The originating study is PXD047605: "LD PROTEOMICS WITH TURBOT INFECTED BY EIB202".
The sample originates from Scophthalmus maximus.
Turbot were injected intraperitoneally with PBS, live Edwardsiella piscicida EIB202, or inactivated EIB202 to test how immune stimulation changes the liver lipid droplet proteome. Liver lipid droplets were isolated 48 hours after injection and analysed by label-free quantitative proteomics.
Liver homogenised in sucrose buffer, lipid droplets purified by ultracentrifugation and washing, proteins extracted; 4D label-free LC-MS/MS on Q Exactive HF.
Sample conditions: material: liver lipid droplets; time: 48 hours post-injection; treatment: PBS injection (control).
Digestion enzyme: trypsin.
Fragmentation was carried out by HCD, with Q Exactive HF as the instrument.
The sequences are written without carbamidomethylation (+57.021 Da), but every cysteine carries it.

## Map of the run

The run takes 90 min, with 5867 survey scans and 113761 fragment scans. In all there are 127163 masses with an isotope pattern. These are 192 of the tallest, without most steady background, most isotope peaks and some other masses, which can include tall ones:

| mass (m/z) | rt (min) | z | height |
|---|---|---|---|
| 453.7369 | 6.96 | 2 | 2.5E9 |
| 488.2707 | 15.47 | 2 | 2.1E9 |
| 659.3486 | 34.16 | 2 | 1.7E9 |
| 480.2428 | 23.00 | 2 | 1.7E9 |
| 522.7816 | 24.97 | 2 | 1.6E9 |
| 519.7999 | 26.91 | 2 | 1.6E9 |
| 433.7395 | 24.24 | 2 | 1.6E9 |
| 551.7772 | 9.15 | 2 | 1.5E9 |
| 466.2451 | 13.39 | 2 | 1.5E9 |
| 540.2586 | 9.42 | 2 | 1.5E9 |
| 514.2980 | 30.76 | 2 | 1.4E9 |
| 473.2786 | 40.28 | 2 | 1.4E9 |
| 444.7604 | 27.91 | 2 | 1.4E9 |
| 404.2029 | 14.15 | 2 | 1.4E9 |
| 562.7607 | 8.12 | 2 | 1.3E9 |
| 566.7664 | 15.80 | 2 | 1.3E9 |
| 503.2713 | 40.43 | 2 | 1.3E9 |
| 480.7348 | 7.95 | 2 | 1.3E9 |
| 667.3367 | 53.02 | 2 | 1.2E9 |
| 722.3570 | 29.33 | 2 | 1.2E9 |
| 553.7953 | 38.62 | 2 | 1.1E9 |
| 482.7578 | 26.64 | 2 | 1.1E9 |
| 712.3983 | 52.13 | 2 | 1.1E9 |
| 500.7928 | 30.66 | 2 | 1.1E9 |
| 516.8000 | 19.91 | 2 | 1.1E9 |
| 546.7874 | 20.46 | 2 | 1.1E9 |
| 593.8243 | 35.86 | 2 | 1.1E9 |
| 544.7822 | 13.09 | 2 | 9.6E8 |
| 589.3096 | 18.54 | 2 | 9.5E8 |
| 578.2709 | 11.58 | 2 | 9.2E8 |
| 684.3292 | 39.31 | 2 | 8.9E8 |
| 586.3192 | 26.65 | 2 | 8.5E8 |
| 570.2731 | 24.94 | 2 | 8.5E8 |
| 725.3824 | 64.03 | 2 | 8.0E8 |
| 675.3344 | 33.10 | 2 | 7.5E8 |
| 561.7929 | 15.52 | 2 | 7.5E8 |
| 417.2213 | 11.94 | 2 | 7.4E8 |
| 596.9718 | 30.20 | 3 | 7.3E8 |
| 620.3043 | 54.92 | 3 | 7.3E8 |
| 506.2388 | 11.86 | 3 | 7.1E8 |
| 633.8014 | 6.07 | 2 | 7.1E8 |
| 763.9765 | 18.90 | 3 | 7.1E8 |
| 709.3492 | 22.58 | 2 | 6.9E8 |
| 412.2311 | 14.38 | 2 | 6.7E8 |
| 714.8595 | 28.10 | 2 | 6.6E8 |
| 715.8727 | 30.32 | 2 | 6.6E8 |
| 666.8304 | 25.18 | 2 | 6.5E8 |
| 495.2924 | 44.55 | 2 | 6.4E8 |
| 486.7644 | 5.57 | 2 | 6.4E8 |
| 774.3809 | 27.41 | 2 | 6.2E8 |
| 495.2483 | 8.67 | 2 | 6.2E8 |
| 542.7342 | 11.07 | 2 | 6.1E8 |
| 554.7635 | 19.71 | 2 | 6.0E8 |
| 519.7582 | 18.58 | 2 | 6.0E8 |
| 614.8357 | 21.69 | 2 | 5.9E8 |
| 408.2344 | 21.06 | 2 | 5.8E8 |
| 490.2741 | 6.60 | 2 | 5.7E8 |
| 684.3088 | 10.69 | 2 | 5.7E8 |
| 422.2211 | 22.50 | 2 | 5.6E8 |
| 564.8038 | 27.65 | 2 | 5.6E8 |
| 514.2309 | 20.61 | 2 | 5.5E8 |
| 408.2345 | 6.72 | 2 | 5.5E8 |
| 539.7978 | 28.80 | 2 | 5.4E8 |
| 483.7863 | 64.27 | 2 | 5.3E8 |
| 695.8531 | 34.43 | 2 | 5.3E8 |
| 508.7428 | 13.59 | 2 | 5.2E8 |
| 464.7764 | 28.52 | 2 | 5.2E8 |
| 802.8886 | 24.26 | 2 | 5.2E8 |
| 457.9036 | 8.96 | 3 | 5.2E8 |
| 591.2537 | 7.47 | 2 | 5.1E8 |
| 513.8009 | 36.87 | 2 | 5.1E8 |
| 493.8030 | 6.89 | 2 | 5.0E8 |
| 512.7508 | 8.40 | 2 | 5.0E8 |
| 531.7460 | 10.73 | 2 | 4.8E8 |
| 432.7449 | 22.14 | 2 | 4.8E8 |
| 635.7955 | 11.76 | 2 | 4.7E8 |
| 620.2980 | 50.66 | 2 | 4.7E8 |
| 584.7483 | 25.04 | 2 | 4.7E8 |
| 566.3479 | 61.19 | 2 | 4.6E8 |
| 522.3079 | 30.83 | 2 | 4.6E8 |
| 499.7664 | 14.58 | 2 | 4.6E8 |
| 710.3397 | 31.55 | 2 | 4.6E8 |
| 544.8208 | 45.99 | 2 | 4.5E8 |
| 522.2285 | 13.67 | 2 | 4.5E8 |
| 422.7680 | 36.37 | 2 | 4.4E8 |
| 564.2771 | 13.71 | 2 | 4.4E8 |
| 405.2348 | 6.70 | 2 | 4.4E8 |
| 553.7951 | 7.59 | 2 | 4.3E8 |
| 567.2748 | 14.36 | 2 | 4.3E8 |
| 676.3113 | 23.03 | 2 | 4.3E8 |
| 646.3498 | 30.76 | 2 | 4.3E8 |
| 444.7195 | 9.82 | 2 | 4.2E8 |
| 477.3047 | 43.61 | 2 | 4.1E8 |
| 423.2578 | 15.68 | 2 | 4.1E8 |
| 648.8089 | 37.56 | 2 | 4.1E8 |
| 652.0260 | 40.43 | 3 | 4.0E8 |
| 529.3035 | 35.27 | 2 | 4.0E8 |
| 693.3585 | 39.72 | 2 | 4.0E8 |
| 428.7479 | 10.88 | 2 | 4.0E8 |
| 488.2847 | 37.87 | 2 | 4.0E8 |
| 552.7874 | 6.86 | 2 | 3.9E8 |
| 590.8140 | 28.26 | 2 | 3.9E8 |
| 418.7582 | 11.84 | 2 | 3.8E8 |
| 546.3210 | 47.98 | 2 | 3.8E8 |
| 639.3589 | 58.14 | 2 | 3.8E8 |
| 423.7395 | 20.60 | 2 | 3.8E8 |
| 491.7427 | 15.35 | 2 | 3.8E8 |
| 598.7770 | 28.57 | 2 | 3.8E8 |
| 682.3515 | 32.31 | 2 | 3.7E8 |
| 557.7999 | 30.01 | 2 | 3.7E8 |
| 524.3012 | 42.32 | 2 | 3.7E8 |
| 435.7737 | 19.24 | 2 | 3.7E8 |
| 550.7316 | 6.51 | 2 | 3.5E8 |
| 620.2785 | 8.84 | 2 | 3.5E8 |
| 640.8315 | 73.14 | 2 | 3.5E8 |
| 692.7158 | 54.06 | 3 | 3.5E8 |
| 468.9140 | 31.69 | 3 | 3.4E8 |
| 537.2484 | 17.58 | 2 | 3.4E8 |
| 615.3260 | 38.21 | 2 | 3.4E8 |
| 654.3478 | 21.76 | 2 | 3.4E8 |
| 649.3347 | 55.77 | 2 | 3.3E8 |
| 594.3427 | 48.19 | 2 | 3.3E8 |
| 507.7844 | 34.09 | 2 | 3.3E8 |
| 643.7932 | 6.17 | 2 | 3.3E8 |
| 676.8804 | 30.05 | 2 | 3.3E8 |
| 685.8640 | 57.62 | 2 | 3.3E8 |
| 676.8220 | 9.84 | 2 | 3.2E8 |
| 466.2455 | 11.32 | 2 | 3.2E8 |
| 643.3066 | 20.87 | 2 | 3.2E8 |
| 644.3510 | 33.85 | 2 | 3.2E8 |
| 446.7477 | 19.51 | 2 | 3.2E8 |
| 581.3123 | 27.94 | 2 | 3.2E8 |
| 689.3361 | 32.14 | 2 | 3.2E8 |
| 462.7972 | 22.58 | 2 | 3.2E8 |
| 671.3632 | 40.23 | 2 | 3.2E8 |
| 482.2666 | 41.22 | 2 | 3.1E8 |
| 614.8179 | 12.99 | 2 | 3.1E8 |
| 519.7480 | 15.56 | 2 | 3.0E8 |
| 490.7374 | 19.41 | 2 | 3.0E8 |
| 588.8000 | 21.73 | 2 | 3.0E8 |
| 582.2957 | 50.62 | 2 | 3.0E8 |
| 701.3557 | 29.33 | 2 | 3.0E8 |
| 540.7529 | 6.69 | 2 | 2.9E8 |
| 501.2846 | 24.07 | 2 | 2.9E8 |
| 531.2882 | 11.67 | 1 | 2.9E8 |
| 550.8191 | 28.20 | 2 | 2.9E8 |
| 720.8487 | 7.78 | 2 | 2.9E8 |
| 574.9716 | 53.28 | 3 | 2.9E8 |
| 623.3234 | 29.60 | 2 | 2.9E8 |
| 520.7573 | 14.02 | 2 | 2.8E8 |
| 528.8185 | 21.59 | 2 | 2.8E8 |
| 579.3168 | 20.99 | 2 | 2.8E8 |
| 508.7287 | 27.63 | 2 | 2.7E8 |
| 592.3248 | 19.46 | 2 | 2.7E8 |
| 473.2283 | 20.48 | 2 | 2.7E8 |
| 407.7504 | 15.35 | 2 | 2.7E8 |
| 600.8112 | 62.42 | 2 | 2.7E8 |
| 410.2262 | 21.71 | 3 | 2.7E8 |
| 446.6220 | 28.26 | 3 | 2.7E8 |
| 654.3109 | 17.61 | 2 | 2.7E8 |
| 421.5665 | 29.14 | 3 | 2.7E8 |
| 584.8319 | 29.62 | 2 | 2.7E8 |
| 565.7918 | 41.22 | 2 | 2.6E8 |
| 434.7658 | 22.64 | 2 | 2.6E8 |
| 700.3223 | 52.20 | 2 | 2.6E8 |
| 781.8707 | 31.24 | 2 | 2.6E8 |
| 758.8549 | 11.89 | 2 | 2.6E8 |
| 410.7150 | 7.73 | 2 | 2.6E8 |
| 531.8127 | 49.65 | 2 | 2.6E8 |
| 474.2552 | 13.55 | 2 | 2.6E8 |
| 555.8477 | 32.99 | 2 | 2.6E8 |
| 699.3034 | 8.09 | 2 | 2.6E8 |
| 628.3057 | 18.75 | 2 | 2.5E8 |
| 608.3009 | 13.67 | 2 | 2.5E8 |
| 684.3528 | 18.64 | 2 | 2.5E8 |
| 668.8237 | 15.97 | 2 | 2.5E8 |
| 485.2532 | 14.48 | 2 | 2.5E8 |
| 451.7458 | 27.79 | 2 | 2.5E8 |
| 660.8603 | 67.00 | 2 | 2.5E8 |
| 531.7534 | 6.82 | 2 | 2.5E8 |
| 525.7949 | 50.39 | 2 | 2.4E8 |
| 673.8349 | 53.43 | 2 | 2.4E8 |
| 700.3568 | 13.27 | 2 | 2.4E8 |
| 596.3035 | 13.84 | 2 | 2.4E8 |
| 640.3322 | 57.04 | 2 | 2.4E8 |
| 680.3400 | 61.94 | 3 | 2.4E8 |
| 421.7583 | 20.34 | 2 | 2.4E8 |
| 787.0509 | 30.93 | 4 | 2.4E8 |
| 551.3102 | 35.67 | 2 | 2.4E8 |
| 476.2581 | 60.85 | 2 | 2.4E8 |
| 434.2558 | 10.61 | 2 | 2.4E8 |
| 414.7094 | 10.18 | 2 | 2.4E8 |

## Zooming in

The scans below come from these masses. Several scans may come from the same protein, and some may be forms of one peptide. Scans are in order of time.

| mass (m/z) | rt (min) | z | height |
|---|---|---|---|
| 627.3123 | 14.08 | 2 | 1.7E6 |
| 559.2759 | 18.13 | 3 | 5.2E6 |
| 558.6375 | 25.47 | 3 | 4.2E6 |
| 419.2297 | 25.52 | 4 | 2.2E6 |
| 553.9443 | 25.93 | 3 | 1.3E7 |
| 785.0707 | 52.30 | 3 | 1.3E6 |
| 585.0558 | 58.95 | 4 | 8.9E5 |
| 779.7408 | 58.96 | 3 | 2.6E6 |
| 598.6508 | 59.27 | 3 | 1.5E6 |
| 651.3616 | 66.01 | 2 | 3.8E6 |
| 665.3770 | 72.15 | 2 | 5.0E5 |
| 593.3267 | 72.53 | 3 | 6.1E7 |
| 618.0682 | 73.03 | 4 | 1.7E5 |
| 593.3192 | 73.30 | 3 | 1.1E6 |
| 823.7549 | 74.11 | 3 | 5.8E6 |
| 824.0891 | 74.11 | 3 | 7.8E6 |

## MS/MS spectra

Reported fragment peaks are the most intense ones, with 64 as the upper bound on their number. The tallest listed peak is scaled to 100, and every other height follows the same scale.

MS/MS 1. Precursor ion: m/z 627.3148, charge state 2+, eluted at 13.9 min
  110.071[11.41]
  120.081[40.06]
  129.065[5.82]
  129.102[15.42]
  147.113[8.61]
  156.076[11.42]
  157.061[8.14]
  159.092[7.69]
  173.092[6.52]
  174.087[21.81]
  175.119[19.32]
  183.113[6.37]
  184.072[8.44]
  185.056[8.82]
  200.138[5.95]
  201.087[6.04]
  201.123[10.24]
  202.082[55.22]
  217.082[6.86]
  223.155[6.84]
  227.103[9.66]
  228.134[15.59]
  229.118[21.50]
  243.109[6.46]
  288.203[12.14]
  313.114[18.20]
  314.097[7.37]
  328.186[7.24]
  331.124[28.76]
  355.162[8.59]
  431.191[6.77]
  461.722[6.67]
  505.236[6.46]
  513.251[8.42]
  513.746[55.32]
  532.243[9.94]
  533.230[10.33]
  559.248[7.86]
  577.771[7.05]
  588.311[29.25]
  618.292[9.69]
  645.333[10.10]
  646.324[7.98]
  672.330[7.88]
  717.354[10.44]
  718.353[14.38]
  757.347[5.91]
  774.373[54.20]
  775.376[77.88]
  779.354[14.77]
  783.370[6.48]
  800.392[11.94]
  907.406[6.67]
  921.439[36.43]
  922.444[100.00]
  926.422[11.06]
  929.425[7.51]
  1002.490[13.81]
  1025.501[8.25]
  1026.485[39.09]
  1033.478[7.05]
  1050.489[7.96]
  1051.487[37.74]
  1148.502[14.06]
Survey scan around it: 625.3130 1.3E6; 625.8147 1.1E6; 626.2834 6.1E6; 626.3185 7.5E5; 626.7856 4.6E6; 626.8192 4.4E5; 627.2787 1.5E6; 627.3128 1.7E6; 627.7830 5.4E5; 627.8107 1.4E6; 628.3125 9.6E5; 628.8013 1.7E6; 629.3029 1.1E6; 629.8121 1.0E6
Peaks accounted for: 110.071 (immonium H); 156.076 (y1); 200.138 (a2); 228.134 (b2); 243.109 (y2); 431.191 (y4); 505.236 (y9-NH3++); 513.746 (y9++); 559.248 (y5); 672.330 (y6); 783.370 (y7-NH3); 800.392 (y7); 929.425 (y8); 1026.485 (y9)
Putative peptide: INPEQLQTSSH
ID confidence: probable, 90%
Competing matches: none in contention
From: Acyl carrier protein (ndufab1b, A0A2U9CR87)

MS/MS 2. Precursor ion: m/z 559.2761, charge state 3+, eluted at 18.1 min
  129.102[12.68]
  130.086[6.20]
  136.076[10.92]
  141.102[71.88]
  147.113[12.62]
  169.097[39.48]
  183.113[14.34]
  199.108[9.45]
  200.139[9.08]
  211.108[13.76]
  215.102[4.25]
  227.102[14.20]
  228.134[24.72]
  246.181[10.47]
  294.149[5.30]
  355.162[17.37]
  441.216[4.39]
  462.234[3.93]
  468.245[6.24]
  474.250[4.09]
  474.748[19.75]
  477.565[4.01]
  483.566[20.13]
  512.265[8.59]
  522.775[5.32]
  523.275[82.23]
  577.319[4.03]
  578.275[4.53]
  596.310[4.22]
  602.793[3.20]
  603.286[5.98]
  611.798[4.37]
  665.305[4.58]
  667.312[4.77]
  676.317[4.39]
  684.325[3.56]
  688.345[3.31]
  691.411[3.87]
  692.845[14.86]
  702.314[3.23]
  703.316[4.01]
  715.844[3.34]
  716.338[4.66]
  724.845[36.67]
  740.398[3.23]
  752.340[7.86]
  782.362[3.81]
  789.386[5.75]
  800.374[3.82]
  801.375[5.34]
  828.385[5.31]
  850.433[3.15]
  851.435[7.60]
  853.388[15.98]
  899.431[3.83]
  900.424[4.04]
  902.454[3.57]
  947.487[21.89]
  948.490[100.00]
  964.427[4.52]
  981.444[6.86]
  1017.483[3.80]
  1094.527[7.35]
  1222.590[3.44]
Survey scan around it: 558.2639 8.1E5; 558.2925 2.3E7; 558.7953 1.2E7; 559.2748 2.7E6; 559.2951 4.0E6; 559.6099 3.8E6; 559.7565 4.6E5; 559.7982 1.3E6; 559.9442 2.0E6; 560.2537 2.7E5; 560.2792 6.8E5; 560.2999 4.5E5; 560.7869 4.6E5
Relative to scan 1, the neutral mass is about 422.19 Da heavier. Recurring here: that scan's b2. Moved by the same mass: scan 1's y1 to 578.275 (y4 here), y2 to 665.305 (y5 here), y4 to 853.388 (y7 here), y5 to 981.444 (y8 here), y6 to 1094.527 (y9 here).
Peaks accounted for: 129.102 (y1-H2O); 130.086 (y1-NH3); 147.113 (y1); 200.139 (a2); 211.108 (b2-NH3); 228.134 (b2); 294.149 (y2); 355.162 (int(PEQ)); 441.216 (y3); 468.245 (int(PEQL)); 483.566 (y12+++); 578.275 (y4); 602.793 (y10-H2O++); 603.286 (y10-NH3++); 611.798 (y10++); 665.305 (y5); 667.312 (y11-H2O++); 676.317 (y11++); 688.345 (y6-CH4SO); 692.845 (y12-CH4SO++); 715.844 (y12-H2O++); 716.338 (y12-NH3++); 724.845 (y12++); 752.340 (y6); 789.386 (y7-CH4SO); 853.388 (y7); 964.427 (y8-NH3); 981.444 (y8); 1094.527 (y9); 1222.590 (y10)
Putative peptide: INPEQLQTSSHFM[Oxidation]K
ID confidence: secure, 99%
Competing matches: none in contention
From: Acyl carrier protein (ndufab1b, A0A2U9CR87)

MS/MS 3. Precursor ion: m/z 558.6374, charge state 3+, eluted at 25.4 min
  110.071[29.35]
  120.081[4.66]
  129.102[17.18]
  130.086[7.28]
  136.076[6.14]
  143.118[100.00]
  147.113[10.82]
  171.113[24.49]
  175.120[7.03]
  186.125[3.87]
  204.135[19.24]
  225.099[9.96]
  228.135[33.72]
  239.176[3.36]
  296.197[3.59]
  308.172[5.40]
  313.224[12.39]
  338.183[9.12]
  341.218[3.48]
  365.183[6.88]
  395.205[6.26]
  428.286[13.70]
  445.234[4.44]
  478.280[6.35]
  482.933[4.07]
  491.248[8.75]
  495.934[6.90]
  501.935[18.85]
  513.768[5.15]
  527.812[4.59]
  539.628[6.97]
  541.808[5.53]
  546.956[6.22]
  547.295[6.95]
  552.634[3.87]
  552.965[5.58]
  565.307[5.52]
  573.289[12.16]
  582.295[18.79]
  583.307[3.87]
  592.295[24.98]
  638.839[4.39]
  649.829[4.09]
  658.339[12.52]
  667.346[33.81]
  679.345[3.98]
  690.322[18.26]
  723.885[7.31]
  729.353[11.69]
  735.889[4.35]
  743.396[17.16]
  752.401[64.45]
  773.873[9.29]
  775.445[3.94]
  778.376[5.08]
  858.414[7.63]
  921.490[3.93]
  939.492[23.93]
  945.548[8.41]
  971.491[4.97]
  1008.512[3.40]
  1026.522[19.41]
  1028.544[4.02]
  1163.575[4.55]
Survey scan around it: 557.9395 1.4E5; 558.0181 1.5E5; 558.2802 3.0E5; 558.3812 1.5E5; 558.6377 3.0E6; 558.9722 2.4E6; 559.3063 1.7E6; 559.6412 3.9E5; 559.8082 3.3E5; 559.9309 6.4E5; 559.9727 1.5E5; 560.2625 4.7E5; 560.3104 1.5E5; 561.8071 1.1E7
Peaks accounted for: 110.071 (immonium H); 129.102 (y1-H2O); 130.086 (y1-NH3); 143.118 (a2); 147.113 (y1); 171.113 (b2); 186.125 (y2-H2O); 204.135 (y2); 225.099 (int(HS)); 228.135 (b3); 308.172 (int(GLH)); 313.224 (a4); 338.183 (int(LHS)); 341.218 (b4); 365.183 (y7++); 395.205 (int(GLHS)); 491.248 (y5); 501.935 (y15+++); 513.768 (y10++); 539.628 (y16+++); 541.808 (b11++); 552.634 (p-H2O+++); 552.965 (p-NH3+++); 573.289 (y11-H2O++); 582.295 (y11++); 592.295 (y6); 638.839 (y12++); 658.339 (y13-H2O++); 667.346 (y13++); 723.885 (y14++); 729.353 (y7); 735.889 (b15++); 743.396 (y15-H2O++); 752.401 (y15++); 921.490 (y9-H2O); 939.492 (y9); 945.548 (b10); 1008.512 (y10-H2O); 1026.522 (y10); 1163.575 (y11)
Putative peptide: GLGLGLHSPLHTGTEGK
ID confidence: secure, 99%
Competing matches: none in contention
From: glucose-6-phosphatase (g6pc1a.1, A0A8D3A1H3)

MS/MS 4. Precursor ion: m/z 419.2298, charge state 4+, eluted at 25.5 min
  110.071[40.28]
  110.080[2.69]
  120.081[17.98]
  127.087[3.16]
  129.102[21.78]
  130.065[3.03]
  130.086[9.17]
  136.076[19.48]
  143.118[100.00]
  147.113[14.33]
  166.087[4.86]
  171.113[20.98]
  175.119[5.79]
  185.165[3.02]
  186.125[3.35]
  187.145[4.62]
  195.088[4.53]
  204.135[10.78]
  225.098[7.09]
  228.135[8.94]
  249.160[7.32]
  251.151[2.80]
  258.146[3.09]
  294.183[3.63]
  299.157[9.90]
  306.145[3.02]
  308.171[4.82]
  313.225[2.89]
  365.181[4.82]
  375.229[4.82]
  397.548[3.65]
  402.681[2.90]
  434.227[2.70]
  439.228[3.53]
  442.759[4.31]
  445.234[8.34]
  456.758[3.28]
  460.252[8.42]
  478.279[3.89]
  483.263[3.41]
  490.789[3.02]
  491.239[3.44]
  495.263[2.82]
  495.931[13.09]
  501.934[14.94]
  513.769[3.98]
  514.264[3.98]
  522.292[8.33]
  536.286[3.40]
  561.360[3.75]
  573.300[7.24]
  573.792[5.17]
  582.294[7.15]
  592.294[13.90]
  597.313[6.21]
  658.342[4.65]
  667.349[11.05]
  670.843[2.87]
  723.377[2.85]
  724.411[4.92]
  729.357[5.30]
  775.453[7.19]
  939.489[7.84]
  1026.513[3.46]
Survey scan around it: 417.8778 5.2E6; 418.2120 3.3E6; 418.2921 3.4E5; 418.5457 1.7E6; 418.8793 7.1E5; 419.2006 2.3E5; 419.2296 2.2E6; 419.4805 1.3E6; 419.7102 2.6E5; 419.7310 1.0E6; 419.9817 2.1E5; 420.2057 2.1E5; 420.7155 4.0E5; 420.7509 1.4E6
The same neutral mass as scan 3, in a different charge state and at about the same time. The peaks in common include that scan's y7, y7++, y9, y10, y10++, y11++, y13++ and y15+++.
Peaks accounted for: 110.071 (immonium H); 129.102 (y1-H2O); 130.086 (y1-NH3); 143.118 (a2); 147.113 (y1); 171.113 (b2); 186.125 (y2-H2O); 204.135 (y2); 225.098 (int(HS)); 228.135 (b3); 251.151 (int(LH)); 308.171 (int(GLH)); 365.181 (y7++); 434.227 (y4); 445.234 (y13+++); 491.239 (y5); 501.934 (y15+++); 513.769 (y10++); 582.294 (y11++); 592.294 (y6); 658.342 (y13-H2O++); 667.349 (y13++); 729.357 (y7); 939.489 (y9); 1026.513 (y10)
Putative peptide: GLGLGLHSPLHTGTEGK
ID confidence: secure, 99%
Competing matches: none in contention
From: glucose-6-phosphatase (g6pc1a.1, A0A8D3A1H3)

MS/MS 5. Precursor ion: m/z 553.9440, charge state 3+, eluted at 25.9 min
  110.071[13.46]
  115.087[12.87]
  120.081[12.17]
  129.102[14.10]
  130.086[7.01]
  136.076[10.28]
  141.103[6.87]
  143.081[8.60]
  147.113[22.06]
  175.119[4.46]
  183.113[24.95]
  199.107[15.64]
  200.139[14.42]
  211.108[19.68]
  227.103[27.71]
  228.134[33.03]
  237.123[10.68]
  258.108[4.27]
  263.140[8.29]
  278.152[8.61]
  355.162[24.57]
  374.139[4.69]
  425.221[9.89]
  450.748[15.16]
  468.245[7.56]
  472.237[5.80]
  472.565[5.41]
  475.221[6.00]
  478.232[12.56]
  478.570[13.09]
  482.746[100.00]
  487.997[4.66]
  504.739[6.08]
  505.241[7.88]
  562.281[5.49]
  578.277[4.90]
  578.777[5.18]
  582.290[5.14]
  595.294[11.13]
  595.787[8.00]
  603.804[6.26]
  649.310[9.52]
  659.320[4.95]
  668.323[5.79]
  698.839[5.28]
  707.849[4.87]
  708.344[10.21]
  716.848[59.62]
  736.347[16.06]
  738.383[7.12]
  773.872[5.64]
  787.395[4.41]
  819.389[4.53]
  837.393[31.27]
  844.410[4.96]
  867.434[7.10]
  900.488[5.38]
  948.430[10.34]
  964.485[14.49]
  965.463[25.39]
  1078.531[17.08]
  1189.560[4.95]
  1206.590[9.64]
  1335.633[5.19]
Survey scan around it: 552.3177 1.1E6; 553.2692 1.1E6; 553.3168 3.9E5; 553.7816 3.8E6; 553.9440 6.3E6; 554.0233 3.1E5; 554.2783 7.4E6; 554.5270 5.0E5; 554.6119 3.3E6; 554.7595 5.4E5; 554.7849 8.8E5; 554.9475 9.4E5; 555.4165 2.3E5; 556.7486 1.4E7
Relative to scan 2, the neutral mass is about 16.00 Da lighter. Recurring here: that scan's b2 and y1. Shifted by that mass: that scan's y2 to 278.152, y3 to 425.221, y4 to 562.281, y5 to 649.310, y6 to 736.347.
Peaks accounted for: 110.071 (immonium H); 120.081 (immonium F); 129.102 (y1-H2O); 130.086 (y1-NH3); 147.113 (y1); 199.107 (int(PE-CO)); 200.139 (a2); 211.108 (b2-NH3); 227.103 (int(PE)); 228.134 (b2); 258.108 (int(EQ)); 278.152 (y2); 355.162 (int(PEQ)); 425.221 (y3); 468.245 (int(PEQL)); 478.232 (y12+++); 478.570 (y12+++ 13C); 562.281 (y4); 582.290 (b5); 595.294 (y10-NH3++); 603.804 (y10++); 649.310 (y5); 659.320 (y11-H2O++); 668.323 (y11++); 707.849 (y12-H2O++); 708.344 (y12-NH3++); 716.848 (y12++); 736.347 (y6); 773.872 (y13++); 819.389 (y7-H2O); 837.393 (y7); 948.430 (y8-NH3); 965.463 (y8); 1078.531 (y9); 1189.560 (y10-NH3); 1206.590 (y10); 1335.633 (y11)
Putative peptide: INPEQLQTSSHFMK
ID confidence: secure, 99%
Competing matches: none in contention
From: Acyl carrier protein (ndufab1b, A0A2U9CR87)

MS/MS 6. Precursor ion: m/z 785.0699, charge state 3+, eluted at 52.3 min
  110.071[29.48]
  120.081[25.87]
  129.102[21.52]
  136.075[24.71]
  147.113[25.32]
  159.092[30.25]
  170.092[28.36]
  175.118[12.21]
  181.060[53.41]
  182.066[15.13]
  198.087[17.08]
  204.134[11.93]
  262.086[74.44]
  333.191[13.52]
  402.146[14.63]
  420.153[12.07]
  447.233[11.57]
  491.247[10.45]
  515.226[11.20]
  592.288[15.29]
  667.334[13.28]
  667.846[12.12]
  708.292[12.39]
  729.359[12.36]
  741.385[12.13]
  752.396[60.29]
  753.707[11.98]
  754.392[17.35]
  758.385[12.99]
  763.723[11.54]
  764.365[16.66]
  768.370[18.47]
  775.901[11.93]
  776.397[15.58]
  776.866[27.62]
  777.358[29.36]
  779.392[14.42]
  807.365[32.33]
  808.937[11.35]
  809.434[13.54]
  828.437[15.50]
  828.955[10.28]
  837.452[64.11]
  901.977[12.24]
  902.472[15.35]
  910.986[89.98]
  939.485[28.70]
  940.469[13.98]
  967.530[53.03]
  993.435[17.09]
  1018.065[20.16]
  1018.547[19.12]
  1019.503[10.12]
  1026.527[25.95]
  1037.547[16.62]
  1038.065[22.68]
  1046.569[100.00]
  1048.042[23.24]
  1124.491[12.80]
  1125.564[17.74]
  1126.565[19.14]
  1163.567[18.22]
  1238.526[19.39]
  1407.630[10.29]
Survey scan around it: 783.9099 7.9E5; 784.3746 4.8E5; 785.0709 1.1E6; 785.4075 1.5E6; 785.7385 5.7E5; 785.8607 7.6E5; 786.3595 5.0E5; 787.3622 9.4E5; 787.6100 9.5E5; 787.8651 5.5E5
Compared with scan 3, this peptide measures about 679.30 Da heavier. Shared peaks include that scan's y5, y6, y7, y9, y10, y11, y13++ and y15++.
Peaks accounted for: 110.071 (immonium H); 120.081 (immonium F); 129.102 (y1-H2O); 147.113 (y1); 198.087 (b2-CH4SO); 204.134 (y2); 262.086 (b2); 402.146 (b4-H2O); 420.153 (b4); 491.247 (y5); 515.226 (b5-H2O); 592.288 (y6); 667.334 (y13++); 729.359 (y7); 752.396 (y15++); 779.392 (p-NH3+++); 808.937 (y16++); 809.434 (y16++ 13C); 828.437 (y17-H2O++); 828.955 (y17-NH3++); 837.452 (y17++); 901.977 (y18-H2O++); 902.472 (y18-NH3++); 910.986 (y18++); 939.485 (y9); 967.530 (y19++); 1018.065 (y20++); 1026.527 (y10); 1037.547 (y21-H2O++); 1038.065 (y21-NH3++); 1046.569 (y21++); 1163.567 (y11)
Putative peptide: NM[Oxidation]GTLFGLGLGLHSPLHTGTEGK
ID confidence: secure, 99%
Competing matches: none in contention
From: glucose-6-phosphatase (g6pc1a.1, A0A8D3A1H3)

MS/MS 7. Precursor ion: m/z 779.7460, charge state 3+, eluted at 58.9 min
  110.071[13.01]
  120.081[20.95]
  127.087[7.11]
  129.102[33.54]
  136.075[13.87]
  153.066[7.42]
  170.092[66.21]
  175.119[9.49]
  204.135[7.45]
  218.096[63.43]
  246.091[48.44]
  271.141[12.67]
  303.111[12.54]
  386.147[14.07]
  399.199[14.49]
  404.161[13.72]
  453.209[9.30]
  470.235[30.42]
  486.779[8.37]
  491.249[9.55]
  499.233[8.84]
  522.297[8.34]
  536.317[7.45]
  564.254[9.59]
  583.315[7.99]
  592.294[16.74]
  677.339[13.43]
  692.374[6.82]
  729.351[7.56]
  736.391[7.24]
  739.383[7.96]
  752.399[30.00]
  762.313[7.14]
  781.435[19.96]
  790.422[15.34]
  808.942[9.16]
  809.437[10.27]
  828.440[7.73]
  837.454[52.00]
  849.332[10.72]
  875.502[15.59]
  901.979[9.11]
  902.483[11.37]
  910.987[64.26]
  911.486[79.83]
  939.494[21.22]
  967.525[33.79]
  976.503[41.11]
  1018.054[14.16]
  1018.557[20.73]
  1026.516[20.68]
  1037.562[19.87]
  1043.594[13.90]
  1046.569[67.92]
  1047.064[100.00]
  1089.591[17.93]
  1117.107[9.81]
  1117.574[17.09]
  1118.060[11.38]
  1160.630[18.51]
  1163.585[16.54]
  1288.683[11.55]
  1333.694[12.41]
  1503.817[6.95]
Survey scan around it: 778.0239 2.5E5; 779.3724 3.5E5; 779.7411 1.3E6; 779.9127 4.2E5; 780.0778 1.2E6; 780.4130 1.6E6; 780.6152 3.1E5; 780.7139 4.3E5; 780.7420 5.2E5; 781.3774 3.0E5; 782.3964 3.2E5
Compared with scan 6, this peptide measures about 15.97 Da lighter. The peaks in common include scan 6's y11, y15++, y16++, y17++, y18++, y19++, y20++ and y21++.
Peaks accounted for: 110.071 (immonium H); 120.081 (immonium F); 129.102 (y1-H2O); 204.135 (y2); 218.096 (a2); 246.091 (b2); 303.111 (b3); 386.147 (b4-H2O); 404.161 (b4); 491.249 (y5); 499.233 (b5-H2O); 592.294 (y6); 729.351 (y7); 739.383 (b15-H2O++); 752.399 (y15++); 808.942 (y16++); 809.437 (y16++ 13C); 828.440 (y17-H2O++); 837.454 (y17++); 901.979 (y18-H2O++); 902.483 (y18-NH3++); 910.987 (y18++); 911.486 (y18++ 13C); 939.494 (y9); 967.525 (y19++); 1018.054 (y20++); 1018.557 (y20++ 13C); 1026.516 (y10); 1037.562 (y21-H2O++); 1046.569 (y21++); 1047.064 (y21++ 13C); 1163.585 (y11); 1333.694 (y13); 1503.817 (y15)
Putative peptide: NMGTLFGLGLGLHSPLHTGTEGK
ID confidence: probable, 90%
Competing matches: none in contention
From: glucose-6-phosphatase (g6pc1a.1, A0A8D3A1H3)

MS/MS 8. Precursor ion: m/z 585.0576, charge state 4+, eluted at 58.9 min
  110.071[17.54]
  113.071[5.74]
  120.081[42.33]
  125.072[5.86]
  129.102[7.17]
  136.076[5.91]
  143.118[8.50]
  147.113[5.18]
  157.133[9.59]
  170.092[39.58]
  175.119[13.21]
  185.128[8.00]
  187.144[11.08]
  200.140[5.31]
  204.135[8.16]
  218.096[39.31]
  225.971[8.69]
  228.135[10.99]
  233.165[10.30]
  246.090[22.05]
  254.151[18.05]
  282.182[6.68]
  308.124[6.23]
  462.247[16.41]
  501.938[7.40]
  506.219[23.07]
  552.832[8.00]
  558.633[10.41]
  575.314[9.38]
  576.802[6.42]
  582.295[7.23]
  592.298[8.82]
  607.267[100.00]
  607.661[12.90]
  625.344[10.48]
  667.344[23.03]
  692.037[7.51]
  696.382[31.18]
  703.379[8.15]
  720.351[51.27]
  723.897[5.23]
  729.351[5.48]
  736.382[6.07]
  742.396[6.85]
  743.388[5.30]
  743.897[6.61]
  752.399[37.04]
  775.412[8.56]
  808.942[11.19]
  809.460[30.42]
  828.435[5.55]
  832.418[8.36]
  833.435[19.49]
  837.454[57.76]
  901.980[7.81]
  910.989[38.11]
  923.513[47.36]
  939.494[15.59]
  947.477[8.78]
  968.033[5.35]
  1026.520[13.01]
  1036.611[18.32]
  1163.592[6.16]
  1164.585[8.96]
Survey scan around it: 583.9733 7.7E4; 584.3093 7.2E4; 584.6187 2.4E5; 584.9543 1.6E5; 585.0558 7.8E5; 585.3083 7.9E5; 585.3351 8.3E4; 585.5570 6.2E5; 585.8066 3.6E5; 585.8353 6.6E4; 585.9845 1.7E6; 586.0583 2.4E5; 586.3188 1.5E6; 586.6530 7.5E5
The same neutral mass as scan 7, in a different charge state and at about the same time. Recurring here: scan 7's y7, y9, y10, y11, y15++, y16++, y17++ and y18++.
Peaks accounted for: 110.071 (immonium H); 120.081 (immonium F); 129.102 (y1-H2O); 147.113 (y1); 204.135 (y2); 218.096 (a2); 228.135 (int(GLG)); 246.090 (b2); 501.938 (y15+++); 558.633 (y17+++); 582.295 (y11++); 592.298 (y6); 607.661 (y18+++); 667.344 (y13++); 723.897 (y14++); 729.351 (y7); 743.388 (y15-H2O++); 743.897 (y15-NH3++); 752.399 (y15++); 808.942 (y16++); 828.435 (y17-H2O++); 837.454 (y17++); 901.980 (y18-H2O++); 910.989 (y18++); 939.494 (y9); 1026.520 (y10); 1163.592 (y11)
Putative peptide: NMGTLFGLGLGLHSPLHTGTEGK
ID confidence: secure, 99%
Competing matches: none in contention
From: glucose-6-phosphatase (g6pc1a.1, A0A8D3A1H3)
Looks chimeric with: FGHLGLAINLITSEDR [z=3] - 175.119 (y1); 506.219 (y4); 607.267 (y5); 625.344 (b6); 696.382 (b7); 720.351 (y6); 833.435 (y7); 923.513 (b9); 947.477 (y8)

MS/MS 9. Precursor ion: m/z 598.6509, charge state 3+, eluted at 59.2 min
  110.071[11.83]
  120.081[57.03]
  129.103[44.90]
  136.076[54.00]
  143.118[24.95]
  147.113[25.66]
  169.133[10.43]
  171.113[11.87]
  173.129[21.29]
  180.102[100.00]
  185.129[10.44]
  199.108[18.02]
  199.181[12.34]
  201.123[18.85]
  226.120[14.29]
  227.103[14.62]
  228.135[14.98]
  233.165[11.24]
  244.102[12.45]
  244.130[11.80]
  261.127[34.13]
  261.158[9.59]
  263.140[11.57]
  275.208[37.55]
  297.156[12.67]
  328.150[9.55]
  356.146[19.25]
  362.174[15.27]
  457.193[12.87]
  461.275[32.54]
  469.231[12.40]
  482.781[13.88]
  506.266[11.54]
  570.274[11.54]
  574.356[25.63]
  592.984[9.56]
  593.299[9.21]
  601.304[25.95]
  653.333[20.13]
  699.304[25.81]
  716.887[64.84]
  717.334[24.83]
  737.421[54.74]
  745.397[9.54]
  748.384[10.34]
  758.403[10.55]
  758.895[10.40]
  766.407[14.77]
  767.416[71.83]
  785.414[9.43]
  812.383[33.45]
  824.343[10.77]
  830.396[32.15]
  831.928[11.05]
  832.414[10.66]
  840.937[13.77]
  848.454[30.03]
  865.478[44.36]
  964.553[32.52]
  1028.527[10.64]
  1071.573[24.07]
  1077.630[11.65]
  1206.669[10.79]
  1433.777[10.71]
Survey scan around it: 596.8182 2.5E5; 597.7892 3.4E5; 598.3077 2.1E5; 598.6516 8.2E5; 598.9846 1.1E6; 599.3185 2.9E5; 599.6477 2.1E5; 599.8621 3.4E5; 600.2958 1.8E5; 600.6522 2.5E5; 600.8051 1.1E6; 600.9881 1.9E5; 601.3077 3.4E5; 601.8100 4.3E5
Peaks accounted for: 129.103 (y1-H2O); 136.076 (immonium Y); 147.113 (y1); 171.113 (int(TP-CO)); 185.129 (int(IA)); 199.108 (int(TP)); 227.103 (int(PE)); 228.135 (int(VQ)); 244.130 (int(DK)); 261.127 (b2); 275.208 (y2); 328.150 (int(TPE)); 356.146 (int(PEE)); 362.174 (b3); 457.193 (int(TPEE)); 461.275 (y4); 469.231 (int(PEEI)); 482.781 (y8++); 574.356 (y5); 699.304 (b6-H2O); 716.887 (y12++); 737.421 (y6); 758.403 (y13-H2O++); 758.895 (y13-NH3++); 767.416 (y13++); 812.383 (b7-H2O); 830.396 (b7); 831.928 (y14-H2O++); 832.414 (y14-NH3++); 840.937 (y14++); 848.454 (y7-NH3); 865.478 (y7); 964.553 (y8); 1077.630 (y9); 1206.669 (y10)
Putative peptide: LM[Oxidation]TPEEIVQYIADKK
ID confidence: secure, 99%
Competing matches: none in contention
From: Acyl carrier protein (ndufab1b, A0A2U9CR87)

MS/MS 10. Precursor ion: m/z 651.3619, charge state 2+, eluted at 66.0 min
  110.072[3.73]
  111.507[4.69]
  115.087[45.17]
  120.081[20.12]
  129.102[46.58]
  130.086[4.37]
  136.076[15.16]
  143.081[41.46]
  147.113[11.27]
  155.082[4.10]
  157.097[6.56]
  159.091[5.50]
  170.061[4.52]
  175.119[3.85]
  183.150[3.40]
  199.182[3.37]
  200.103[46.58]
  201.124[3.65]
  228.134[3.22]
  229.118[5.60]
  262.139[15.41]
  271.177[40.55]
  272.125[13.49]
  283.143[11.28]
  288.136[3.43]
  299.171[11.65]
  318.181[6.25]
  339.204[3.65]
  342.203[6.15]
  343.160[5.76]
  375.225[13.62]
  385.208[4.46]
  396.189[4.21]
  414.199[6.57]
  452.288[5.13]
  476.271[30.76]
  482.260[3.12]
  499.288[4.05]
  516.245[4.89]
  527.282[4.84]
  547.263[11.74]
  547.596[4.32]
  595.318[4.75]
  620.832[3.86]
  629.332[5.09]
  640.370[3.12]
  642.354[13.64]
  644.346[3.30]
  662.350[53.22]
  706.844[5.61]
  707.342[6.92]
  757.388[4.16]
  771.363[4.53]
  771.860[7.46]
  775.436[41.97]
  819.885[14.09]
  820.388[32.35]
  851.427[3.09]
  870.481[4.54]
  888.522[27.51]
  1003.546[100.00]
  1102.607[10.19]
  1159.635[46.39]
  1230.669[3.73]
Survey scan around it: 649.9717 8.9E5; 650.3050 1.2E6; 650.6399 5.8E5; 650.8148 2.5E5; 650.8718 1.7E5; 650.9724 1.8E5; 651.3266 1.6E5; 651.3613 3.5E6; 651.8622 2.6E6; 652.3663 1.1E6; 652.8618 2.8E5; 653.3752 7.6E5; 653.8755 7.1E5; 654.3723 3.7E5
Peaks accounted for: 115.087 (a2); 129.102 (y1-H2O); 130.086 (y1-NH3); 143.081 (b2); 147.113 (y1); 157.097 (int(GV)); 159.091 (immonium W); 200.103 (b3); 201.124 (int(DL-CO)); 228.134 (int(AGV)); 229.118 (int(DL)); 262.139 (y2); 271.177 (a4); 272.125 (int(GVD)); 288.136 (int(WT)); 299.171 (b4); 342.203 (int(DLL)); 343.160 (int(AGVD)); 375.225 (y3); 385.208 (int(GVDL)); 396.189 (b5-H2O); 414.199 (b5); 476.271 (y4); 499.288 (a6); 516.245 (int(WTLD)); 527.282 (b6); 640.370 (b7); 642.354 (p-H2O++); 644.346 (y5-H2O); 662.350 (y5); 775.436 (y6); 888.522 (y7); 1003.546 (y8); 1102.607 (y9); 1159.635 (y10); 1230.669 (y11)
Putative peptide: AAGVDLLWTLDK
ID confidence: secure, 99%
Competing matches: none in contention
From: glucose-6-phosphatase (g6pc1a.1, A0A8D3A1H3)

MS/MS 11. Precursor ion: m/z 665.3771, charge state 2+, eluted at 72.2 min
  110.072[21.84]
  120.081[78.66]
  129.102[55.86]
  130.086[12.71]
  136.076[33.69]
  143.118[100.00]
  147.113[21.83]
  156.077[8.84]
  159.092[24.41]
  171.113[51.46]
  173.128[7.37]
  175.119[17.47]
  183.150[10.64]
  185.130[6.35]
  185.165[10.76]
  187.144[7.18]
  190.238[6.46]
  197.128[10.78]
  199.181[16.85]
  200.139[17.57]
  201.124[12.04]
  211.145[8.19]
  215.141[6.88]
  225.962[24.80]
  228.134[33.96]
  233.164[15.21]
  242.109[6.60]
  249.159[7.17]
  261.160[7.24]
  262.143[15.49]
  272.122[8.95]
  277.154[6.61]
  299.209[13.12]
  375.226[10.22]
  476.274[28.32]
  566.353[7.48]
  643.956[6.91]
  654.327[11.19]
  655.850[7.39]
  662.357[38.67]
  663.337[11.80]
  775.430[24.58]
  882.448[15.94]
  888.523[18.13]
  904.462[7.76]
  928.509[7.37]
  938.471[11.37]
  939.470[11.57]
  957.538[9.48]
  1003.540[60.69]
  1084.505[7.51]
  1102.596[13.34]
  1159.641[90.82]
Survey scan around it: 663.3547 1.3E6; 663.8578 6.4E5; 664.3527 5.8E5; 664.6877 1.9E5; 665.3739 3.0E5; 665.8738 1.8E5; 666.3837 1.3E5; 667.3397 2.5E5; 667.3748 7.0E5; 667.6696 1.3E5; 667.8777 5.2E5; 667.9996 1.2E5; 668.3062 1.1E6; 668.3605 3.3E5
Peaks accounted for: 129.102 (y1-H2O); 130.086 (y1-NH3); 143.118 (a2); 147.113 (y1); 159.092 (immonium W); 171.113 (b2); 187.144 (int(TL-CO)); 197.128 (int(TL-H2O)); 200.139 (a3); 215.141 (int(TL)); 228.134 (b3); 262.143 (y2); 375.226 (y3); 476.274 (y4); 662.357 (y5); 775.430 (y6); 888.523 (y7); 1003.540 (y8); 1102.596 (y9); 1159.641 (y10)
Putative peptide: AVGVDLLWTLDK
ID confidence: secure, 99%
Competing matches: none in contention
From: a variant or close relative of glucose-6-phosphatase (g6pc1a.1, A0A8D3A1H3)

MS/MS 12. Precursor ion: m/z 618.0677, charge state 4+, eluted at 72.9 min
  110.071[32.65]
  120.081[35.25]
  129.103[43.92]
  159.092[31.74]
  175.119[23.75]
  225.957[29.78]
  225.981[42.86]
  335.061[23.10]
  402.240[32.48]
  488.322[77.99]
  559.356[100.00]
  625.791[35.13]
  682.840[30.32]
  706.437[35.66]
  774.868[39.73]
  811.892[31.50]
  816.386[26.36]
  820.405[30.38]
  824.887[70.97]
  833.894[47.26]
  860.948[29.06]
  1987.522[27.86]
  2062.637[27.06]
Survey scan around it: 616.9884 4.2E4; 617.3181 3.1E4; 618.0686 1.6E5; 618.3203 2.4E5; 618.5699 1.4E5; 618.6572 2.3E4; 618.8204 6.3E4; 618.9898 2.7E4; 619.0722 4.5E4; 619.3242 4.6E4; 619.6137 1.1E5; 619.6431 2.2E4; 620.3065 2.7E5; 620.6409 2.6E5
Peaks accounted for: 110.071 (immonium H); 120.081 (immonium F); 159.092 (immonium W); 175.119 (y1); 402.240 (y7++); 488.322 (y4); 559.356 (y5); 625.791 (b9++); 706.437 (y6); 774.868 (b12-NH3++); 824.887 (b13-H2O++); 833.894 (b13++)
Putative peptide: WCVRPEWVHLDSTPFASLLR
ID confidence: probable, 90%
Competing matches: none in contention
From: glucose-6-phosphatase (g6pc1a.1, A0A8D3A1H3)

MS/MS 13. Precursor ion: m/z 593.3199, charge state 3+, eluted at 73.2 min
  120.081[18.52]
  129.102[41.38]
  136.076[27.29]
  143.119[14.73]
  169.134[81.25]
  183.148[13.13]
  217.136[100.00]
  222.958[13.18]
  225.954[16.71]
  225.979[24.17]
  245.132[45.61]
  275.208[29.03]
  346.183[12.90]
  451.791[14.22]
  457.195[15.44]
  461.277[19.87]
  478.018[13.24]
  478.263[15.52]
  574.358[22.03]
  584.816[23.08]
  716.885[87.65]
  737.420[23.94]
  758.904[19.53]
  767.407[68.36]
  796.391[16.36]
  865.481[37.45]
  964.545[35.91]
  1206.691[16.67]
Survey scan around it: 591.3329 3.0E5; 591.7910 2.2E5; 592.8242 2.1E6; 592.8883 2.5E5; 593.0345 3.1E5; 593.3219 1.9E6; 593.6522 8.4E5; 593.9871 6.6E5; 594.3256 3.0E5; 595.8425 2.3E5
Relative to scan 9, the neutral mass is about 15.99 Da lighter. The peaks in common include that scan's y4, y5, y6, y7, y8, y10, y12++ and y13++. Shifted by that mass: that scan's b2 to 245.132, b3 to 346.183.
Peaks accounted for: 129.102 (y1-H2O); 136.076 (immonium Y); 217.136 (a2); 245.132 (b2); 275.208 (y2); 346.183 (b3); 457.195 (int(TPEE)); 461.277 (y4); 478.263 (y12+++); 574.358 (y5); 716.885 (y12++); 737.420 (y6); 758.904 (y13-NH3++); 767.407 (y13++); 796.391 (b7-H2O); 865.481 (y7); 964.545 (y8); 1206.691 (y10)
Putative peptide: LMTPEEIVQYIADKK
ID confidence: secure, 99%
Competing matches: none in contention
From: Acyl carrier protein (ndufab1b, A0A2U9CR87)

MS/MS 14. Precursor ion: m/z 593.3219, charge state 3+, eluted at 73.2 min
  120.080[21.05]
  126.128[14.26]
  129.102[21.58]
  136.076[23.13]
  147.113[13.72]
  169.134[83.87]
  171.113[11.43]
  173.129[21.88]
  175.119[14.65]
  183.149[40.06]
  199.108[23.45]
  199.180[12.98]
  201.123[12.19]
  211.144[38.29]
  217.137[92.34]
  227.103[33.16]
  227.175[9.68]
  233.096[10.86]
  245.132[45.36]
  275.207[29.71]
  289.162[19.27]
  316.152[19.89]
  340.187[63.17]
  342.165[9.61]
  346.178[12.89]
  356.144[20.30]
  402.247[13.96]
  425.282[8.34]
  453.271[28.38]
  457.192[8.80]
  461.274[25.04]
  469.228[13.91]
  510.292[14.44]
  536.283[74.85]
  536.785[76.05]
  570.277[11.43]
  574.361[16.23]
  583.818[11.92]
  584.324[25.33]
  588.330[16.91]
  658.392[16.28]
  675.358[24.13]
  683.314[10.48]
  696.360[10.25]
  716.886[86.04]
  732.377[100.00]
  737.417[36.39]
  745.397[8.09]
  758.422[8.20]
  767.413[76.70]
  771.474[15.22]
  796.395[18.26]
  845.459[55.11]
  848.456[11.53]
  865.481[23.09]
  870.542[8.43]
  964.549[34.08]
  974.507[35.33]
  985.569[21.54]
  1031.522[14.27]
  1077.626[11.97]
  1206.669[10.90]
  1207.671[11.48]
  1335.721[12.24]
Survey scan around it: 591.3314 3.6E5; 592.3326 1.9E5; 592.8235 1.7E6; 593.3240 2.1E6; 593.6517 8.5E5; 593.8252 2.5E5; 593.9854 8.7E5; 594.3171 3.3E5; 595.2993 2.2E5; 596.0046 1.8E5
The same precursor as scan 13 and at about the same time. The peaks in common include scan 13's y4, y5, y6, y7, y8, y10, y12++ and y13++.
Peaks accounted for: 129.102 (y1-H2O); 136.076 (immonium Y); 147.113 (y1); 217.137 (a2); 245.132 (b2); 275.207 (y2); 346.178 (b3); 356.144 (int(PEE)); 457.192 (int(TPEE)); 461.274 (y4); 469.228 (int(PEEI)); 574.361 (y5); 683.314 (b6-H2O); 696.360 (int(PEEIVQ)); 716.886 (y12++); 737.417 (y6); 767.413 (y13++); 796.395 (b7-H2O); 848.456 (y7-NH3); 865.481 (y7); 964.549 (y8); 1077.626 (y9); 1206.669 (y10); 1207.671 (y10 13C); 1335.721 (y11)
Putative peptide: LMTPEEIVQYIADKK
ID confidence: probable, 90%
Competing matches: none in contention
From: Acyl carrier protein (ndufab1b, A0A2U9CR87)

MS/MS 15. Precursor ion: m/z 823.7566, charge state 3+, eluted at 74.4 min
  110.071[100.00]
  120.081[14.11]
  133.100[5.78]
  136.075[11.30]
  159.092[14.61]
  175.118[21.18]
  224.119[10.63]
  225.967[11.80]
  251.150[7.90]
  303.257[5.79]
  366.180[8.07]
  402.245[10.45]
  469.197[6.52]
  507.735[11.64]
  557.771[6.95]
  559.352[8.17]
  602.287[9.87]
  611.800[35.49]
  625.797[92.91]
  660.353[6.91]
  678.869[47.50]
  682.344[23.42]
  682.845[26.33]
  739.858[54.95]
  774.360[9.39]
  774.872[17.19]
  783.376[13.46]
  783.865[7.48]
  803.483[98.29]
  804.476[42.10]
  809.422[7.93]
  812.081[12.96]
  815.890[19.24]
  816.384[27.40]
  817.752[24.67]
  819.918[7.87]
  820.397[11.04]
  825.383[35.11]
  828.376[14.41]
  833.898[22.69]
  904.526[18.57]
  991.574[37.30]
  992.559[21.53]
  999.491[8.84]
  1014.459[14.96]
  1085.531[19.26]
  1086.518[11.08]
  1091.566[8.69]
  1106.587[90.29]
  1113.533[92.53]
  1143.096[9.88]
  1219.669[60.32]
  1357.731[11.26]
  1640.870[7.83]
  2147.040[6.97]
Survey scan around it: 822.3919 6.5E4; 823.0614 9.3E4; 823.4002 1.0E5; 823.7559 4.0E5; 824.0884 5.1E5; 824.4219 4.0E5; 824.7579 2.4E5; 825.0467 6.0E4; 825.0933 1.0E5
Same neutral mass as scan 12, at another charge. Shared peaks include scan 12's b9++, b13++, y1, y5 and y7++.
Peaks accounted for: 110.071 (immonium H); 120.081 (immonium F); 159.092 (immonium W); 175.118 (y1); 251.150 (int(HL)); 366.180 (int(HLD)); 402.245 (y7++); 507.735 (b7++); 559.352 (y5); 602.287 (b4); 625.797 (b9++); 678.869 (y12++); 682.344 (b10++); 682.845 (b10++ 13C); 739.858 (b11++); 774.360 (b12-H2O++); 783.376 (b12++); 803.483 (y7); 817.752 (p-H2O+++); 825.383 (b13-NH3++); 828.376 (b6); 833.898 (b13++); 904.526 (y8); 991.574 (y9); 1014.459 (b7); 1085.531 (a8); 1106.587 (y10); 1113.533 (b8); 1219.669 (y11)
Putative peptide: WCVRPEWVHLDSTPFASLLR
ID confidence: secure, 99%
Competing matches: none in contention
From: glucose-6-phosphatase (g6pc1a.1, A0A8D3A1H3)

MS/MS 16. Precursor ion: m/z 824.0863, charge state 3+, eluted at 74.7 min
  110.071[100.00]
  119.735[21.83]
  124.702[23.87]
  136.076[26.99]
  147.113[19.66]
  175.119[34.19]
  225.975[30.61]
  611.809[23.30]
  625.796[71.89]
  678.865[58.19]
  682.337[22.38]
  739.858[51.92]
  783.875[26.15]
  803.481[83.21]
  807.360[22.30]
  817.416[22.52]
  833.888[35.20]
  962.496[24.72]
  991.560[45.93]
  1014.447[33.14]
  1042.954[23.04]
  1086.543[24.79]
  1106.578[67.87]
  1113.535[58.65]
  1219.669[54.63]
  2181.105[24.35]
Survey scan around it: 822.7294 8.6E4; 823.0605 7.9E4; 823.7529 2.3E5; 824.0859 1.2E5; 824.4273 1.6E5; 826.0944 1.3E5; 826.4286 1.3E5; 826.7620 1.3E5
Peaks accounted for: 110.071 (immonium H); 175.119 (y1); 625.796 (b9++); 678.865 (y12++); 682.337 (b10++); 739.858 (b11++); 803.481 (y7); 833.888 (b13++); 991.560 (y9); 1014.447 (b7); 1106.578 (y10); 1113.535 (b8); 1219.669 (y11)
Putative peptide: WCVRPEWVHLDSTPFASLLR with an M+1 precursor
ID confidence: probable, 90%
Competing matches: none in contention
From: glucose-6-phosphatase (g6pc1a.1, A0A8D3A1H3)

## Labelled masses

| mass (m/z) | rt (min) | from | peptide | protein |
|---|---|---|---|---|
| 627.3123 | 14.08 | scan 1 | INPEQLQTSSH | ndufab1b |
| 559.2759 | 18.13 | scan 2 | INPEQLQTSSHFM[Oxidation]K | ndufab1b |
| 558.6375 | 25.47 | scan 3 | GLGLGLHSPLHTGTEGK | g6pc1a.1 |
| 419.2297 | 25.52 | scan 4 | GLGLGLHSPLHTGTEGK | g6pc1a.1 |
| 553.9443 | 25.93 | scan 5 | INPEQLQTSSHFMK | ndufab1b |
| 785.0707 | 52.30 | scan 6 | NM[Oxidation]GTLFGLGLGLHSPLHTGTEGK | g6pc1a.1 |
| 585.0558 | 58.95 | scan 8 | NMGTLFGLGLGLHSPLHTGTEGK | g6pc1a.1 |
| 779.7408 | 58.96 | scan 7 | NMGTLFGLGLGLHSPLHTGTEGK | g6pc1a.1 |
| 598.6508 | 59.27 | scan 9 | LM[Oxidation]TPEEIVQYIADKK | ndufab1b |
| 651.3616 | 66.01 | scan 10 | AAGVDLLWTLDK | g6pc1a.1 |
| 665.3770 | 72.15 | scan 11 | AVGVDLLWTLDK | a variant or close relative of g6pc1a.1 |
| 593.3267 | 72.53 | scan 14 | LMTPEEIVQYIADKK | ndufab1b |
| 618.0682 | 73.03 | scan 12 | WCVRPEWVHLDSTPFASLLR | g6pc1a.1 |
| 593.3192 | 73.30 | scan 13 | LMTPEEIVQYIADKK | ndufab1b |
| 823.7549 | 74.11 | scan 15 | WCVRPEWVHLDSTPFASLLR | g6pc1a.1 |
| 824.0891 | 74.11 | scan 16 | WCVRPEWVHLDSTPFASLLR with an M+1 precursor | g6pc1a.1 |

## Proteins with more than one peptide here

- Scans 1, 2, 5, 9, 13 and 14: 3 peptides of Acyl carrier protein (ndufab1b, A0A2U9CR87). These scans cover residues 91-104 and 136-150 of its 154 residues.
- Scans 3, 4, 6, 7, 8, 10, 11, 12, 15 and 16: 5 peptides of glucose-6-phosphatase (g6pc1a.1, A0A8D3A1H3) or of its close relatives.